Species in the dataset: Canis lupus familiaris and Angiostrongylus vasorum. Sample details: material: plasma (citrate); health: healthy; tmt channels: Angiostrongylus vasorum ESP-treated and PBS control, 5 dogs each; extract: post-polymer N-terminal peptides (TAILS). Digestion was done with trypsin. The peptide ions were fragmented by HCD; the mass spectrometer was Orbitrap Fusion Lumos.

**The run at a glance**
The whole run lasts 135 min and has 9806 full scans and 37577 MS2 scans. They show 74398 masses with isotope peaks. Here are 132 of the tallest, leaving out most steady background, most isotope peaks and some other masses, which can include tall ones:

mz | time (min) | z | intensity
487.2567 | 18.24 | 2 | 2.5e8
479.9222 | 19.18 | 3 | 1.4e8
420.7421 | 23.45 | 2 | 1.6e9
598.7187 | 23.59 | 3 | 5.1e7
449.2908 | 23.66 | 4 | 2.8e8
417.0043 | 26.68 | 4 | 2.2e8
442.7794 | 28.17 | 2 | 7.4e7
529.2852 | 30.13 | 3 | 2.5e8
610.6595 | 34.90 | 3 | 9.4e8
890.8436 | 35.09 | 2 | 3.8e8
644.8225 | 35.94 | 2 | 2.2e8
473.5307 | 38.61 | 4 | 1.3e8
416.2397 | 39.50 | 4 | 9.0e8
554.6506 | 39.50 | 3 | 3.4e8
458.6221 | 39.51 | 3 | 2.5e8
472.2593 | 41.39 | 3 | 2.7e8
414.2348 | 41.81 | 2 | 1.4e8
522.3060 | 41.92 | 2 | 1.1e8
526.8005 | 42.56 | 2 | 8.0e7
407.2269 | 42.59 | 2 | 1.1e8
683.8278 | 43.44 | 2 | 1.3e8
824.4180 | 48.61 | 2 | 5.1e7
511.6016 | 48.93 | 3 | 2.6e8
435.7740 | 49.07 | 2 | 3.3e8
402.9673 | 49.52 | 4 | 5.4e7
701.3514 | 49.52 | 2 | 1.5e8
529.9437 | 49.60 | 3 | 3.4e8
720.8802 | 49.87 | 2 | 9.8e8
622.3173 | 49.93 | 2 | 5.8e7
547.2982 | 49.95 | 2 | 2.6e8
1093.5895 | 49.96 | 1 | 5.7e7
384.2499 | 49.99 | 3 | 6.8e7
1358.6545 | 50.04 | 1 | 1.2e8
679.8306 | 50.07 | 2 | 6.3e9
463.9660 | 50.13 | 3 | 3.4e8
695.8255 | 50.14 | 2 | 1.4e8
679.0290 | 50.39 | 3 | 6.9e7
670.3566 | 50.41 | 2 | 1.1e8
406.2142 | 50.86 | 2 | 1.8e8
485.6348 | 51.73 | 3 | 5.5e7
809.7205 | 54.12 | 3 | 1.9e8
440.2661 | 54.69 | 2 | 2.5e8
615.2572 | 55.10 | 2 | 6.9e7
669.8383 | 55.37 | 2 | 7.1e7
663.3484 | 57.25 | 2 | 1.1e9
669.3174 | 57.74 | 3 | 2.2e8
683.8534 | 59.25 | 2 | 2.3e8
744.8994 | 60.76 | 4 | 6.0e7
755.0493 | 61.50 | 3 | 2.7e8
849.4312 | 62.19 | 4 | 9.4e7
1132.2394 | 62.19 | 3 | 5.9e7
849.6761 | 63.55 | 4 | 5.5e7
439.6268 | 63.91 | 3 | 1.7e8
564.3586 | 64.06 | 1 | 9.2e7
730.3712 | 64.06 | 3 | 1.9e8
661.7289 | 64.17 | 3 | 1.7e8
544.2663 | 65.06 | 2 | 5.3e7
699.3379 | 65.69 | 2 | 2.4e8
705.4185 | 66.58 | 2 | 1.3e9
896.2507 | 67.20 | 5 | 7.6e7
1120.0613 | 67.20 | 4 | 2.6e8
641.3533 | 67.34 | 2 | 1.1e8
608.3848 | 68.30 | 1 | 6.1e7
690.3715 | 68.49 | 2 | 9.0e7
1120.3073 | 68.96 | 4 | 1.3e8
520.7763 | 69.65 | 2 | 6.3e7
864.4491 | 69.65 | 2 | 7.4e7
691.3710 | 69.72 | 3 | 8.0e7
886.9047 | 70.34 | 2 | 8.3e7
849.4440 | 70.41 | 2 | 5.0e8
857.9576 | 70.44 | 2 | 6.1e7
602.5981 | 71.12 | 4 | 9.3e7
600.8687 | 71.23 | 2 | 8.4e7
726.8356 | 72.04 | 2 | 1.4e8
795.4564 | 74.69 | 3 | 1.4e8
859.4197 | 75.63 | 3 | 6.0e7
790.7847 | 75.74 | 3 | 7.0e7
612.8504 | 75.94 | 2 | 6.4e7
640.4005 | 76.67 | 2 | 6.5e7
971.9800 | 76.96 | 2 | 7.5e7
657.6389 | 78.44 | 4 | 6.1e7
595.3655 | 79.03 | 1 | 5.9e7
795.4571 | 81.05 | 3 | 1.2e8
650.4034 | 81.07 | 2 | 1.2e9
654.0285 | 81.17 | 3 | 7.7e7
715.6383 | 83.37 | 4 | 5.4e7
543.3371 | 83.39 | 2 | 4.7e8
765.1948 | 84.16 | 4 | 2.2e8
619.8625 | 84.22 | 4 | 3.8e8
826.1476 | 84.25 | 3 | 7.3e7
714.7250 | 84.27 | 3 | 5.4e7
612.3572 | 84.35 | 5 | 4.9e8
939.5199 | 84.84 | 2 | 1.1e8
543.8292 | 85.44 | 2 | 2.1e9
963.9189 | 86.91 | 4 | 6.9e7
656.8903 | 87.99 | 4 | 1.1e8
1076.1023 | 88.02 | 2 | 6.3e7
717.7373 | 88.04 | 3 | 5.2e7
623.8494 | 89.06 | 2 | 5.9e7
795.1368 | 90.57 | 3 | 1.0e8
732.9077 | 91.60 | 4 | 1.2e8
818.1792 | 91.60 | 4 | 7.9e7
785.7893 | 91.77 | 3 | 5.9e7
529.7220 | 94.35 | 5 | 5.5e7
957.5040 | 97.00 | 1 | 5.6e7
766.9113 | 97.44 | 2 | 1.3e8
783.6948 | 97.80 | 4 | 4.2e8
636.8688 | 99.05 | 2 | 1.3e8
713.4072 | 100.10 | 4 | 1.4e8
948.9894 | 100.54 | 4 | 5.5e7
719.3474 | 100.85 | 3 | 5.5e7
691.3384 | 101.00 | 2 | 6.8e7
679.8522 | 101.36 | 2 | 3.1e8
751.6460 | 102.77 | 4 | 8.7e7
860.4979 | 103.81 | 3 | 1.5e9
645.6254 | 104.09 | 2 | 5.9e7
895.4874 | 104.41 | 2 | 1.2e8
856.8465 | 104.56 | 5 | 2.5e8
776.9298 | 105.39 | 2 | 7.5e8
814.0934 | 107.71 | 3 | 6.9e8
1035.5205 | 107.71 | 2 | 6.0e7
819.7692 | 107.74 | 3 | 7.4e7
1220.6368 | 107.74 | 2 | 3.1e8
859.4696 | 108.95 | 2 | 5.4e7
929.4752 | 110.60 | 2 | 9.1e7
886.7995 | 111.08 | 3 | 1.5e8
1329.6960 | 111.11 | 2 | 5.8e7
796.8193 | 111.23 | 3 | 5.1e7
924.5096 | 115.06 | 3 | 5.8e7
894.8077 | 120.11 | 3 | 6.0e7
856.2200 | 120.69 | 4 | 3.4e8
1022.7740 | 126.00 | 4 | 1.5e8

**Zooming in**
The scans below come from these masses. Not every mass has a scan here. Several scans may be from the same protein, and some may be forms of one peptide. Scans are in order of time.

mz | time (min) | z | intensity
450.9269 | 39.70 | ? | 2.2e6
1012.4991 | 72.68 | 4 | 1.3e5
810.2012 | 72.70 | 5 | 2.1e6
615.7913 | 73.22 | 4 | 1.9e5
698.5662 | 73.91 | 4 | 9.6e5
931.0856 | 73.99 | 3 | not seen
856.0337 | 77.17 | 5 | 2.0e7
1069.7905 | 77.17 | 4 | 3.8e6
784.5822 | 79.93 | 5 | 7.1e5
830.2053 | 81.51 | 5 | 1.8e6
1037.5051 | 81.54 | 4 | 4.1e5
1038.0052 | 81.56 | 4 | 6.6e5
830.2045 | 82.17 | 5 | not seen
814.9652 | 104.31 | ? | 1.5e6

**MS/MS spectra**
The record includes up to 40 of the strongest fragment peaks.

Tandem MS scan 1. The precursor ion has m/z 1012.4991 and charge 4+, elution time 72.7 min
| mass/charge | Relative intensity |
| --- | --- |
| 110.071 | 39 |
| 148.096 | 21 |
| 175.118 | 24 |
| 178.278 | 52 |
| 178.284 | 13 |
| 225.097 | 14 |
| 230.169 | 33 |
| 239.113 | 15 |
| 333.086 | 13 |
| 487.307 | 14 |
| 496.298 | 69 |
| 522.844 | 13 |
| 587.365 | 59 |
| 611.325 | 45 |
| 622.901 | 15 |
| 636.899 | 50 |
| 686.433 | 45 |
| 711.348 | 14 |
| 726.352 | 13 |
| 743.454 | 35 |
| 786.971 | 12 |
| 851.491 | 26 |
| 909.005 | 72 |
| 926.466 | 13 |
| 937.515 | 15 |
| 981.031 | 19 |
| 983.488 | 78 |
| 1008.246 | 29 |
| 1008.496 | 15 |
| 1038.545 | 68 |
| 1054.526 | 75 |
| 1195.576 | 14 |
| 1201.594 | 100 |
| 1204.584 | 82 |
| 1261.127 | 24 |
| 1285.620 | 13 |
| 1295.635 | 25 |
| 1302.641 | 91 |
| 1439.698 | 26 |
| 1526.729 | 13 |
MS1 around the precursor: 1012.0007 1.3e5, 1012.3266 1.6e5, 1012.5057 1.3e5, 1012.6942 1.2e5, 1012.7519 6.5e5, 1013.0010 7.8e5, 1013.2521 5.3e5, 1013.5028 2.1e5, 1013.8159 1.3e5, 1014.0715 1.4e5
Matched peaks: 110.071 is imm. H, 175.118 is y1, 225.097 is int(SH), 230.169 is cleaved tag, 239.113 is int(HT), 333.086 is int(DC[Carbamidomethyl]G), 487.307 is b2, 496.298 is y4, 522.844 is b5²⁺, 587.365 is b6²⁺, 611.325 is y5, 636.899 is b7²⁺, 686.433 is b8²⁺, 711.348 is y13-H2O²⁺, 726.352 is y6, 743.454 is b9²⁺, 786.971 is b10²⁺, 851.491 is b11²⁺, 909.005 is b12²⁺, 926.466 is y8, 937.515 is b13²⁺, 981.031 is b14²⁺, 983.488 is y9, 1008.246 is precursor-NH3⁴⁺, 1008.496 is precursor-NH3⁴⁺ M+1, 1038.545 is b15²⁺, 1054.526 is y10, 1195.576 is b18-H2O²⁺, 1201.594 is y11, 1204.584 is b18²⁺, 1261.127 is b19²⁺, 1285.620 is y12-NH3, 1295.635 is b20-H2O²⁺, 1302.641 is y12, 1439.698 is y13, 1526.729 is y14
Match: [TMT6plex]-KEVTK[TMT6plex]EVVNSEDGSDC[Carbamidomethyl]GDLSHTFAGSLDDLHAR - 99%

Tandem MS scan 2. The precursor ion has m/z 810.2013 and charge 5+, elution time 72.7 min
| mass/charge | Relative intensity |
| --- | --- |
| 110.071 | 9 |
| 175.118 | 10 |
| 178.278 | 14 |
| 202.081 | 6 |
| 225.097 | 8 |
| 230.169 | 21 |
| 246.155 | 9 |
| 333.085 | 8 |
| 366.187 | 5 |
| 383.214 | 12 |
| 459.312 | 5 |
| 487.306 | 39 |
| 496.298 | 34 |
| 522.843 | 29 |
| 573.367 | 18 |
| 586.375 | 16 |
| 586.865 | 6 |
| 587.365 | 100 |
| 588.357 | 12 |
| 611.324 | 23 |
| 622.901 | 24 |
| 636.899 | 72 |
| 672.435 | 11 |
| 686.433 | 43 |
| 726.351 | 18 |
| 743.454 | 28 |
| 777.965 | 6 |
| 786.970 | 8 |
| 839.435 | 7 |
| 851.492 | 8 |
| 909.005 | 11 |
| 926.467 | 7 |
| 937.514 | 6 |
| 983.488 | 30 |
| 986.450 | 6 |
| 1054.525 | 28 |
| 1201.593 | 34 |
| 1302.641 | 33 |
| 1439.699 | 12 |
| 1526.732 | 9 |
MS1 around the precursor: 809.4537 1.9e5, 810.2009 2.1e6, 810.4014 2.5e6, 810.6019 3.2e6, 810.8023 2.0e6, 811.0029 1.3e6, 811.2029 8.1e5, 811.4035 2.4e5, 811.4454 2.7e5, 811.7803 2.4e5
Same neutral mass as scan 1, at another charge and at about the same time. Shared peaks include scan 1's y6, y8, y9, y10, y11, y12, y13 and y14.
Matched peaks: 110.071 is imm. H, 175.118 is y1, 202.081 is int(NS), 225.097 is int(SH), 230.169 is cleaved tag, 246.155 is y2, 333.085 is int(DC[Carbamidomethyl]G), 366.187 is y3-NH3, 383.214 is y3, 459.312 is a2, 487.306 is b2, 496.298 is y4, 522.843 is b5²⁺, 586.375 is b3, 587.365 is b6²⁺, 588.357 is int(TK[TMT6plex]E), 611.324 is y5, 636.899 is b7²⁺, 686.433 is b8²⁺, 726.351 is y6, 743.454 is b9²⁺, 777.965 is b10-H2O²⁺, 786.970 is b10²⁺, 839.435 is y7, 851.492 is b11²⁺, 909.005 is b12²⁺, 926.467 is y8, 937.514 is b13²⁺, 983.488 is y9, 986.450 is y18²⁺, 1054.525 is y10, 1201.593 is y11, 1302.641 is y12, 1439.699 is y13, 1526.732 is y14
Match: [TMT6plex]-KEVTK[TMT6plex]EVVNSEDGSDC[Carbamidomethyl]GDLSHTFAGSLDDLHAR - 60%; or K[TMT6plex]EVTK[TMT6plex]EVVNSEDGSDC[Carbamidomethyl]GDLSHTFAGSLDDLHAR - 40%
The site of the modification is ambiguous.

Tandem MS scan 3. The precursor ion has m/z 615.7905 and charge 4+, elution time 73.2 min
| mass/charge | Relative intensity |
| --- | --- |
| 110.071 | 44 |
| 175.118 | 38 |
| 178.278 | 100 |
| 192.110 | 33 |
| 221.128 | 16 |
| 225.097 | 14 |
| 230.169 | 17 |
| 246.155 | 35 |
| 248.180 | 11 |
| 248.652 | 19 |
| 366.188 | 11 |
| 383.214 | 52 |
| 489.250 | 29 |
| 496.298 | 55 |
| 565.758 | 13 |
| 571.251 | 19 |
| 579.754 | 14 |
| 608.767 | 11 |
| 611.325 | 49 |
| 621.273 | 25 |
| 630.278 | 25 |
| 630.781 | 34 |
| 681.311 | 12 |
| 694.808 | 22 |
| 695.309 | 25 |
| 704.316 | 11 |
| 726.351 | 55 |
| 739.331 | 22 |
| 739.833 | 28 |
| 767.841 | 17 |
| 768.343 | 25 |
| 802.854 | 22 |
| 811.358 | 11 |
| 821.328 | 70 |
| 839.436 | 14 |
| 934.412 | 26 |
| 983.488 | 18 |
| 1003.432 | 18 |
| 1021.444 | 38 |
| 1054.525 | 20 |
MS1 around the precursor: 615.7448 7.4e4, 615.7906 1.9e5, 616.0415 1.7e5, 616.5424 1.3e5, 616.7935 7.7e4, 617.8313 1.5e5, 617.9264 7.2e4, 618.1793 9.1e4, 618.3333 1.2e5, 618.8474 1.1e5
Compared with scan 1, this peptide measures about 1586.83 Da lighter. Shared peaks include scan 1's y1, y4, y5, y6, y9 and y10.
Matched peaks: 110.071 is imm. H, 175.118 is y1, 192.110 is y3²⁺, 225.097 is int(SH), 230.169 is cleaved tag, 246.155 is y2, 248.652 is y4²⁺, 366.188 is y3-NH3, 383.214 is y3, 489.250 is b3, 496.298 is y4, 579.754 is b9²⁺, 611.325 is y5, 621.273 is b10-H2O²⁺, 630.278 is b10²⁺, 630.781 is b10²⁺ M+1, 694.808 is b11-H2O²⁺, 695.309 is b11-H2O²⁺ M+1, 726.351 is y6, 739.331 is b12²⁺, 739.833 is b12²⁺ M+1, 767.841 is b13²⁺, 768.343 is b13²⁺ M+1, 811.358 is b14²⁺, 821.328 is b6, 839.436 is y7, 934.412 is b7, 983.488 is y9, 1003.432 is b8-H2O, 1021.444 is b8, 1054.525 is y10
Match: [TMT6plex]-GSDC[Carbamidomethyl]GDLSHTFAGSLDDLHAR - 99%

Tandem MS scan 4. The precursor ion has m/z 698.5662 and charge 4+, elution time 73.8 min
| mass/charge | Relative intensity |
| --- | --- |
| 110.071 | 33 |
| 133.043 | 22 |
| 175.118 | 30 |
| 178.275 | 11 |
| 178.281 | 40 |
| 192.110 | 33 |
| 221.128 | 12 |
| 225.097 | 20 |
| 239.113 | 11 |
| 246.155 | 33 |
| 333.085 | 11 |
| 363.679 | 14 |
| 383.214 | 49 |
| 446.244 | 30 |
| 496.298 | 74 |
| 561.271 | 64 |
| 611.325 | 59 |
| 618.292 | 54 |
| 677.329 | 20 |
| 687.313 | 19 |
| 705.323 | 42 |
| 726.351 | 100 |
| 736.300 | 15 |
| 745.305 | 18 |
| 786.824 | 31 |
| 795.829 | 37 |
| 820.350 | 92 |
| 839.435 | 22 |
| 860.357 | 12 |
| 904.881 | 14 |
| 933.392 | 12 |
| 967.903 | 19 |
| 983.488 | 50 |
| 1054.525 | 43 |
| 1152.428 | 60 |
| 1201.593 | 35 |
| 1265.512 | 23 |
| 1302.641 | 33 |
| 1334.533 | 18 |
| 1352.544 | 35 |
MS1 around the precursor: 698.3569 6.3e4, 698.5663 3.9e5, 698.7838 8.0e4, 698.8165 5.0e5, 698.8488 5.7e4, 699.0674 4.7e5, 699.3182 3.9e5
Relative to scan 3, this peptide measures about 331.10 Da heavier. Shared peaks include scan 3's y3, y3²⁺, y4, y5, y6, y7, y9 and y10. Moved by the same mass, divided by the ion's charge: scan 3's b3 to 820.350 (b6 here), b6 to 1152.428 (b9 here), b7 to 1265.512 (b10 here), b8 to 1352.544 (b11 here), b9²⁺ to 745.305 (b12²⁺ here).
Matched peaks: 110.071 is imm. H, 133.043 is imm. C(cam), 175.118 is y1, 192.110 is y3²⁺, 225.097 is int(SH), 239.113 is int(HT), 246.155 is y2, 333.085 is int(DC[Carbamidomethyl]G), 363.679 is y6²⁺, 383.214 is y3, 446.244 is b2, 496.298 is y4, 561.271 is b3, 611.325 is y5, 618.292 is b4, 677.329 is a5, 687.313 is b5-H2O, 705.323 is b5, 726.351 is y6, 736.300 is b12-H2O²⁺, 745.305 is b12²⁺, 786.824 is b13-H2O²⁺, 795.829 is b13²⁺, 820.350 is b6, 839.435 is y7, 860.357 is b14-H2O²⁺, 904.881 is b15²⁺, 933.392 is b16²⁺, 967.903 is b17-H2O²⁺, 983.488 is y9, 1054.525 is y10, 1152.428 is b9, 1201.593 is y11, 1265.512 is b10, 1302.641 is y12, 1334.533 is b11-H2O, 1352.544 is b11
Match: [TMT6plex]-SEDGSDC[Carbamidomethyl]GDLSHTFAGSLDDLHAR - 99%

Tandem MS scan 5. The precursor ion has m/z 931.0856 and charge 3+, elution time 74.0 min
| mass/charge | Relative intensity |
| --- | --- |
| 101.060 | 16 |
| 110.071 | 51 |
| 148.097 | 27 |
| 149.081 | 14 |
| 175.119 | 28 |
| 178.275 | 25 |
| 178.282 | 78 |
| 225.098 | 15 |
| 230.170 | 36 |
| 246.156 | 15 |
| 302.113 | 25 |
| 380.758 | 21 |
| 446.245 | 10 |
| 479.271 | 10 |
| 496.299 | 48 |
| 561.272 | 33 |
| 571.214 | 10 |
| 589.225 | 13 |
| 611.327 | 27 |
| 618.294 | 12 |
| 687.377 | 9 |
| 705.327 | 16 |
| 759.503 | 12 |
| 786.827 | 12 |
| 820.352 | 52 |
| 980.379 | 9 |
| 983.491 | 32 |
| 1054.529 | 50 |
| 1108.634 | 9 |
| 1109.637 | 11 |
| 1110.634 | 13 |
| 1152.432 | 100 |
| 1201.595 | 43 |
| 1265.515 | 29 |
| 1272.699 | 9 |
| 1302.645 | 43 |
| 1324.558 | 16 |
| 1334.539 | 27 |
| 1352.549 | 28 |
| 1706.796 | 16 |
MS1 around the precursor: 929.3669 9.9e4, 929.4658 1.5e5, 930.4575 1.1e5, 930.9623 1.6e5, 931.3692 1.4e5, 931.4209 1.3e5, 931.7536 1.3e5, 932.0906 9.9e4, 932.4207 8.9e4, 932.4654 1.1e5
The same neutral mass as scan 4, in a different charge state and at about the same time. The peaks in common include that scan's y1, y2, y4, y5, y9, y10, y11 and y12.
Matched peaks: 110.071 is imm. H, 175.119 is y1, 225.098 is int(SH), 230.170 is cleaved tag, 246.156 is y2, 446.245 is b2, 479.271 is y4-NH3, 496.299 is y4, 561.272 is b3, 611.327 is y5, 618.294 is b4, 705.327 is b5, 786.827 is b13-H2O²⁺, 820.352 is b6, 980.379 is b7, 983.491 is y9, 1054.529 is y10, 1152.432 is b9, 1201.595 is y11, 1265.515 is b10, 1302.645 is y12, 1324.558 is a11, 1334.539 is b11-H2O, 1352.549 is b11
Match: [TMT6plex]-SEDGSDC[Carbamidomethyl]GDLSHTFAGSLDDLHAR - 99%

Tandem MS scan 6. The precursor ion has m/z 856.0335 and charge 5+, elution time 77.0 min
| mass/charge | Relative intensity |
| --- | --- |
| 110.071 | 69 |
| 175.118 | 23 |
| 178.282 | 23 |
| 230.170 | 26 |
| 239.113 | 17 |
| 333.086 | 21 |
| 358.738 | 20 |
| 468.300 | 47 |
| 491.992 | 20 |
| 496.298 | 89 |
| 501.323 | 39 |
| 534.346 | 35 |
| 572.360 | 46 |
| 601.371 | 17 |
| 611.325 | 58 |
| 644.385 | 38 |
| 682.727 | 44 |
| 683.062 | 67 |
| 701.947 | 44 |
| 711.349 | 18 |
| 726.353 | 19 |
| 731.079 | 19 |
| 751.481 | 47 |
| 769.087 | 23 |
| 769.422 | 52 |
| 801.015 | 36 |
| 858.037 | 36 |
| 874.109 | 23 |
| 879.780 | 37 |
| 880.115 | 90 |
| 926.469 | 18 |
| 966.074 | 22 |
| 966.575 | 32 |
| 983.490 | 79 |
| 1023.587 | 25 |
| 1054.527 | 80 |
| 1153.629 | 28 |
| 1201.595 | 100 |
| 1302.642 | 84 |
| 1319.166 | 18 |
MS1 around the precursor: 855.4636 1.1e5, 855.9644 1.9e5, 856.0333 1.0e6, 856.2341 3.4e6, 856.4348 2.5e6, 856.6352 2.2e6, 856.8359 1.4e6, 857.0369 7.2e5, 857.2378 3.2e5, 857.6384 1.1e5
Against scan 1, the neutral mass is about 229.16 Da heavier. Recurring here: that scan's y4, y5, y6, y8, y9, y10, y11 and y12. Moved by the same mass, divided by the ion's charge: that scan's b6²⁺ to 701.947, b7²⁺ to 751.481, b8²⁺ to 801.015, b9²⁺ to 858.037, b11²⁺ to 966.074.
Matched peaks: 110.071 is imm. H, 175.118 is y1, 230.170 is cleaved tag, 239.113 is int(HT), 333.086 is int(DC[Carbamidomethyl]G), 358.738 is b2²⁺, 468.300 is b6³⁺, 496.298 is y4, 501.323 is b7³⁺, 534.346 is b8³⁺, 572.360 is b9³⁺, 601.371 is b10³⁺, 611.325 is y5, 644.385 is b11³⁺, 682.727 is b12³⁺, 683.062 is b12³⁺ M+1, 701.947 is b6²⁺, 711.349 is y13-H2O²⁺, 726.353 is y6, 751.481 is b7²⁺, 769.087 is b15³⁺, 769.422 is b15³⁺ M+1, 801.015 is b8²⁺, 858.037 is b9²⁺, 879.780 is b18³⁺, 880.115 is b18³⁺ M+1, 926.469 is y8, 966.074 is b11²⁺, 966.575 is b11²⁺ M+1, 983.490 is y9, 1023.587 is b12²⁺, 1054.527 is y10, 1201.595 is y11, 1302.642 is y12, 1319.166 is b18²⁺
Match: [TMT6plex]-K[TMT6plex]EVTK[TMT6plex]EVVNSEDGSDC[Carbamidomethyl]GDLSHTFAGSLDDLHAR - 99%

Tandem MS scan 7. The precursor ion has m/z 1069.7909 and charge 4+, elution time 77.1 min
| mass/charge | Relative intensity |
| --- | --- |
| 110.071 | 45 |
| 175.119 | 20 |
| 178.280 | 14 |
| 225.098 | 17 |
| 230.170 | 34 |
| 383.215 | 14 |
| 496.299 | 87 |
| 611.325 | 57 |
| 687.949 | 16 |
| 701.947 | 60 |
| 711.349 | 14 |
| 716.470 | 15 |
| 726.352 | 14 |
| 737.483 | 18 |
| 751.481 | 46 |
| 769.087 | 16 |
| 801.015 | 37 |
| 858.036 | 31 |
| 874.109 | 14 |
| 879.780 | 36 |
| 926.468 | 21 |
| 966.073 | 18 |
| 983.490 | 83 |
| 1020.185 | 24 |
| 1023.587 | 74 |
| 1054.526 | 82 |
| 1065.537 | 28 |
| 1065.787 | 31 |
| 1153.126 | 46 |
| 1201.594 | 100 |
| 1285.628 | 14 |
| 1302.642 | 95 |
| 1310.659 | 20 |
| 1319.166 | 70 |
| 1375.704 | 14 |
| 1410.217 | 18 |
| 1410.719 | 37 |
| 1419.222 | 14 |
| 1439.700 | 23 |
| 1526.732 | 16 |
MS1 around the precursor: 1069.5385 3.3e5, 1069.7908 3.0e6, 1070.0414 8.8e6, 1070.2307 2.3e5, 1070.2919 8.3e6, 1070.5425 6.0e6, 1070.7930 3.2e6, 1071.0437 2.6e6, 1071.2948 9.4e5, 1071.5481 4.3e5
Same neutral mass as scan 6, in a different charge state and at about the same time. Recurring here: scan 6's y4, y5, y6, y8, y9, y10, y11 and y12.
Matched peaks: 110.071 is imm. H, 175.119 is y1, 225.098 is int(SH), 230.170 is cleaved tag, 383.215 is y3, 496.299 is y4, 611.325 is y5, 701.947 is b6²⁺, 711.349 is y13-H2O²⁺, 716.470 is b2, 726.352 is y6, 751.481 is b7²⁺, 769.087 is b15³⁺, 801.015 is b8²⁺, 858.036 is b9²⁺, 879.780 is b18³⁺, 926.468 is y8, 966.073 is b11²⁺, 983.490 is y9, 1023.587 is b12²⁺, 1054.526 is y10, 1065.537 is precursor-NH3⁴⁺, 1065.787 is precursor-NH3⁴⁺ M+1, 1153.126 is b15²⁺, 1201.594 is y11, 1302.642 is y12, 1310.659 is b18-NH3²⁺, 1319.166 is b18²⁺, 1375.704 is b19²⁺, 1410.217 is b20-H2O²⁺, 1410.719 is b20-NH3²⁺, 1419.222 is b20²⁺, 1439.700 is y13, 1526.732 is y14
Match: [TMT6plex]-K[TMT6plex]EVTK[TMT6plex]EVVNSEDGSDC[Carbamidomethyl]GDLSHTFAGSLDDLHAR - 99%

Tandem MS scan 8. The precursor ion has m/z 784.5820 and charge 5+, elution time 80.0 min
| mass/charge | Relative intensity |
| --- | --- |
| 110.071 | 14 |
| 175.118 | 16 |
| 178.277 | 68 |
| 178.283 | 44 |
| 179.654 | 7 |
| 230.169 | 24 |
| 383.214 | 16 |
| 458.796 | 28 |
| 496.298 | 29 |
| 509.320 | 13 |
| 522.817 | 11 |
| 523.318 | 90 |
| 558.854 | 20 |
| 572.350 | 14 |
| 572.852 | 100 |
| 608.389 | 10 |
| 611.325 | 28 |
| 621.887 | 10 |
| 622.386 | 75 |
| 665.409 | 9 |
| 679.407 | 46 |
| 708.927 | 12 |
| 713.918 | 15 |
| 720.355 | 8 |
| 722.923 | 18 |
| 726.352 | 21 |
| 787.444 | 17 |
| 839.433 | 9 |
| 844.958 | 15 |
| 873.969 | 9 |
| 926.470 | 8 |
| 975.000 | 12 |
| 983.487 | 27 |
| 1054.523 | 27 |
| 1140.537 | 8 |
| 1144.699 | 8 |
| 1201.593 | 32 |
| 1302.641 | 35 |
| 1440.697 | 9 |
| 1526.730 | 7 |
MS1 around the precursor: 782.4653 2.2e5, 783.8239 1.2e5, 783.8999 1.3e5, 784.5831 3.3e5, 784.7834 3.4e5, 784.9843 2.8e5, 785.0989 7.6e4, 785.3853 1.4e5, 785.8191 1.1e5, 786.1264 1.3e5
Relative to scan 1, the neutral mass is about 128.09 Da lighter. Shared peaks include that scan's y5, y6, y8, y9, y10, y11, y12 and y14. Moved by the same mass, divided by the ion's charge: that scan's b5²⁺ to 458.796 (b4²⁺ here), b6²⁺ to 523.318 (b5²⁺ here), b7²⁺ to 572.852 (b6²⁺ here), b8²⁺ to 622.386 (b7²⁺ here), b9²⁺ to 679.407 (b8²⁺ here).
Matched peaks: 110.071 is imm. H, 175.118 is y1, 230.169 is cleaved tag, 383.214 is y3, 458.796 is b4²⁺, 496.298 is y4, 523.318 is b5²⁺, 572.852 is b6²⁺, 611.325 is y5, 622.386 is b7²⁺, 679.407 is b8²⁺, 713.918 is b9-H2O²⁺, 720.355 is y13²⁺, 722.923 is b9²⁺, 726.352 is y6, 787.444 is b10²⁺, 839.433 is y7, 844.958 is b11²⁺, 926.470 is y8, 983.487 is y9, 1054.523 is y10, 1140.537 is b17²⁺, 1144.699 is b6, 1201.593 is y11, 1302.641 is y12, 1526.730 is y14
Match: [TMT6plex]-EVTK[TMT6plex]EVVNSEDGSDC[Carbamidomethyl]GDLSHTFAGSLDDLHAR - 99%

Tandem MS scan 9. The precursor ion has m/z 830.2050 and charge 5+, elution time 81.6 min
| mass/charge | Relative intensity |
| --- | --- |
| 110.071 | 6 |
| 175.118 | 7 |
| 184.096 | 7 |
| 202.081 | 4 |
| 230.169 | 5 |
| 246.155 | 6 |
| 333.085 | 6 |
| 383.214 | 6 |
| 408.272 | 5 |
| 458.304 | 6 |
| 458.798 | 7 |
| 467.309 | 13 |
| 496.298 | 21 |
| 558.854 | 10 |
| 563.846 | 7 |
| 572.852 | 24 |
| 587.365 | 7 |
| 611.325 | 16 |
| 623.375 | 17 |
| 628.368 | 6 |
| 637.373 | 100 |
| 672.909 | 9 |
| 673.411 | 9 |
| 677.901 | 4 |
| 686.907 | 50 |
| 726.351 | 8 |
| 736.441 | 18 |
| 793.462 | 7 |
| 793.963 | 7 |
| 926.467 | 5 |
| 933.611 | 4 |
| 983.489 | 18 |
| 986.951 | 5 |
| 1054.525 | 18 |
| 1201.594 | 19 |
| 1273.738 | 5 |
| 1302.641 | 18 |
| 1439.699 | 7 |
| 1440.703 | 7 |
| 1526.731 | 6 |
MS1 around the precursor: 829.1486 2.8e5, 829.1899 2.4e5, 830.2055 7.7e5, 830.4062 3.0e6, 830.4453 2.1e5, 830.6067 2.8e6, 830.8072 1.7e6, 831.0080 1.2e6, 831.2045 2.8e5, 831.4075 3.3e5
Against scan 1, the neutral mass is about 100.02 Da heavier. The peaks in common include that scan's y6, y8, y9, y10, y11, y12, y13 and y14. Shifted by that mass, divided by the ion's charge: scan 1's b5²⁺ to 572.852, b6²⁺ to 637.373, b7²⁺ to 686.907, b8²⁺ to 736.441, b9²⁺ to 793.462.
Matched peaks: 110.071 is imm. H, 175.118 is y1, 202.081 is int(NS), 230.169 is cleaved tag, 246.155 is y2, 333.085 is int(DC[Carbamidomethyl]G), 383.214 is y3, 408.272 is b3²⁺, 458.798 is b4²⁺, 496.298 is y4, 563.846 is b5-H2O²⁺, 572.852 is b5²⁺, 611.325 is y5, 628.368 is b6-H2O²⁺, 637.373 is b6²⁺, 677.901 is b7-H2O²⁺, 686.907 is b7²⁺, 726.351 is y6, 736.441 is b8²⁺, 793.462 is b9²⁺, 793.963 is b9²⁺ M+1, 926.467 is y8, 983.489 is y9, 1054.525 is y10, 1201.594 is y11, 1273.738 is b6, 1302.641 is y12, 1439.699 is y13, 1440.703 is y13 M+1, 1526.731 is y14
Match: [TMT6plex]-K[TMT6plex]EVTK[Succinyl]EVVNSEDGSDC[Carbamidomethyl]GDLSHTFAGSLDDLHAR - 90%

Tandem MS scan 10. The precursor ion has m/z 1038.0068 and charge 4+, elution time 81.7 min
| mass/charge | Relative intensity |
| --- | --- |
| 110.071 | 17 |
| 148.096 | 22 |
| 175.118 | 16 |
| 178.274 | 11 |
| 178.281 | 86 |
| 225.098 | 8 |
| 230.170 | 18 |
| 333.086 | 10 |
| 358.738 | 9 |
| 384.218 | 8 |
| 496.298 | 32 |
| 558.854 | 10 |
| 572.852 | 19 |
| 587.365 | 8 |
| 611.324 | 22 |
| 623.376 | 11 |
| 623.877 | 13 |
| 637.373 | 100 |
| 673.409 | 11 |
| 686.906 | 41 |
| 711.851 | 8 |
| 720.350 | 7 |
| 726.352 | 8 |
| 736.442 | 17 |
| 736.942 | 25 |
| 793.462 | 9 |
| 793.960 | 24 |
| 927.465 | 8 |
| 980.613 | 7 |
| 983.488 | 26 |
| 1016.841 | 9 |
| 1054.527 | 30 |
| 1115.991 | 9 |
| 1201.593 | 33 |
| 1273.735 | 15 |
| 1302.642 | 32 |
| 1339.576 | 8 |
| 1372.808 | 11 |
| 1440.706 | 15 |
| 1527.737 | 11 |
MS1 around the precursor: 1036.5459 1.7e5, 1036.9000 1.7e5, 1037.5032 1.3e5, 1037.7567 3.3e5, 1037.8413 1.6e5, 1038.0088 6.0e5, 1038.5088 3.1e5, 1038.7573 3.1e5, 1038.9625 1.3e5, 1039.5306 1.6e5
Matched peaks: 110.071 is imm. H, 175.118 is y1, 225.098 is int(SH), 230.170 is cleaved tag, 333.086 is int(DC[Carbamidomethyl]G), 358.738 is b2²⁺, 496.298 is y4, 572.852 is b5²⁺, 611.324 is y5, 637.373 is b6²⁺, 686.906 is b7²⁺, 720.350 is y13²⁺, 726.352 is y6, 736.442 is b8²⁺, 736.942 is b8²⁺ M+1, 793.462 is b9²⁺, 793.960 is b9²⁺ M+1, 983.488 is y9, 1054.527 is y10, 1115.991 is y21²⁺, 1201.593 is y11, 1273.735 is b6, 1302.642 is y12, 1372.808 is b7
Match: [TMT6plex]-K[TMT6plex]EVTK[Succinyl]EVVNSEDGSDC[Carbamidomethyl]GDLSHTFAGSLDDLHAR at M+2 - 90%

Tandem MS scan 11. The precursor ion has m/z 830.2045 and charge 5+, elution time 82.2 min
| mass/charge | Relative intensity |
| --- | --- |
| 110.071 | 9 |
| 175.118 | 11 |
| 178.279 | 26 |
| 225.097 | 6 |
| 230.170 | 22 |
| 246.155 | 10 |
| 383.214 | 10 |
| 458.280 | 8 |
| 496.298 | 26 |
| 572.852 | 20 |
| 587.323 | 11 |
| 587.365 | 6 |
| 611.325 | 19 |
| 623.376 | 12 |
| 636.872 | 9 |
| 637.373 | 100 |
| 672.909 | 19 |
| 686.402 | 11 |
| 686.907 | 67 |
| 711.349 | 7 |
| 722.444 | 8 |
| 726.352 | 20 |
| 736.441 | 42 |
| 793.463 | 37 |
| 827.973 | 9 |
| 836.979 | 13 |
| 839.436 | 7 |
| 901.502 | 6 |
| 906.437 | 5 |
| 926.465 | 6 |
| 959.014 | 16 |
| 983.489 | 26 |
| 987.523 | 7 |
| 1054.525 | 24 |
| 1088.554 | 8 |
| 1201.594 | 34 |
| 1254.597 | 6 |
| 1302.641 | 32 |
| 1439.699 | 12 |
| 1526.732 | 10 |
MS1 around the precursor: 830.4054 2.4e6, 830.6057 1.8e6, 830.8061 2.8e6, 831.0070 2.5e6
Matched peaks: 110.071 is imm. H, 175.118 is y1, 225.097 is int(SH), 230.170 is cleaved tag, 246.155 is y2, 383.214 is y3, 458.280 is b1, 496.298 is y4, 572.852 is b5²⁺, 587.323 is b2, 611.325 is y5, 637.373 is b6²⁺, 686.907 is b7²⁺, 711.349 is y13-H2O²⁺, 726.352 is y6, 736.441 is b8²⁺, 793.463 is b9²⁺, 827.973 is b10-H2O²⁺, 836.979 is b10²⁺, 839.436 is y7, 901.502 is b11²⁺, 906.437 is y17²⁺, 926.465 is y8, 959.014 is b12²⁺, 983.489 is y9, 987.523 is b13²⁺, 1054.525 is y10, 1088.554 is b15²⁺, 1201.594 is y11, 1254.597 is b18²⁺, 1302.641 is y12, 1439.699 is y13, 1526.732 is y14
Match: [TMT6plex]-K[Succinyl]EVTK[TMT6plex]EVVNSEDGSDC[Carbamidomethyl]GDLSHTFAGSLDDLHAR - 40%; or anything else - 60%

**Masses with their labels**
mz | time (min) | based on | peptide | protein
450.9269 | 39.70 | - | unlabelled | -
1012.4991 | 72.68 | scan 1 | [TMT6plex]-KEVTK[TMT6plex]EVVNSEDGSDC[Carbamidomethyl]GDLSHTFAGSLDDLHAR | FGA
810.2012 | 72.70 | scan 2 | [TMT6plex]-KEVTK[TMT6plex]EVVNSEDGSDC[Carbamidomethyl]GDLSHTFAGSLDDLHAR (site uncertain) | FGA
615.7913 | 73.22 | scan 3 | [TMT6plex]-GSDC[Carbamidomethyl]GDLSHTFAGSLDDLHAR | FGA
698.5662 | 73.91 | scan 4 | [TMT6plex]-SEDGSDC[Carbamidomethyl]GDLSHTFAGSLDDLHAR | FGA
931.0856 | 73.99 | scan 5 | [TMT6plex]-SEDGSDC[Carbamidomethyl]GDLSHTFAGSLDDLHAR | FGA
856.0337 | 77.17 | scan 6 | [TMT6plex]-K[TMT6plex]EVTK[TMT6plex]EVVNSEDGSDC[Carbamidomethyl]GDLSHTFAGSLDDLHAR | FGA
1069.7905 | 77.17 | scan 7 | [TMT6plex]-K[TMT6plex]EVTK[TMT6plex]EVVNSEDGSDC[Carbamidomethyl]GDLSHTFAGSLDDLHAR | FGA
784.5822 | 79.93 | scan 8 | [TMT6plex]-EVTK[TMT6plex]EVVNSEDGSDC[Carbamidomethyl]GDLSHTFAGSLDDLHAR | FGA
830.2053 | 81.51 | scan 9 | [TMT6plex]-K[TMT6plex]EVTK[Succinyl]EVVNSEDGSDC[Carbamidomethyl]GDLSHTFAGSLDDLHAR | FGA
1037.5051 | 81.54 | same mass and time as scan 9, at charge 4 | [TMT6plex]-K[TMT6plex]EVTK[Succinyl]EVVNSEDGSDC[Carbamidomethyl]GDLSHTFAGSLDDLHAR | FGA
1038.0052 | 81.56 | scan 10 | [TMT6plex]-K[TMT6plex]EVTK[Succinyl]EVVNSEDGSDC[Carbamidomethyl]GDLSHTFAGSLDDLHAR at M+2 | FGA
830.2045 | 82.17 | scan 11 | [TMT6plex]-K[Succinyl]EVTK[TMT6plex]EVVNSEDGSDC[Carbamidomethyl]GDLSHTFAGSLDDLHAR (only a guess) | FGA, if the peptide is right
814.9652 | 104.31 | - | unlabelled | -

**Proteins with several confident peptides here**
- Scans 1, 2, 3, 4, 5, 6, 7, 8, 9 and 10: 4 peptides of Fibrinogen alpha chain (FGA, A0A8I3NBI4, Canis lupus). These scans cover residues 526-558 of its 907 residues. Scan 11 may belong here too.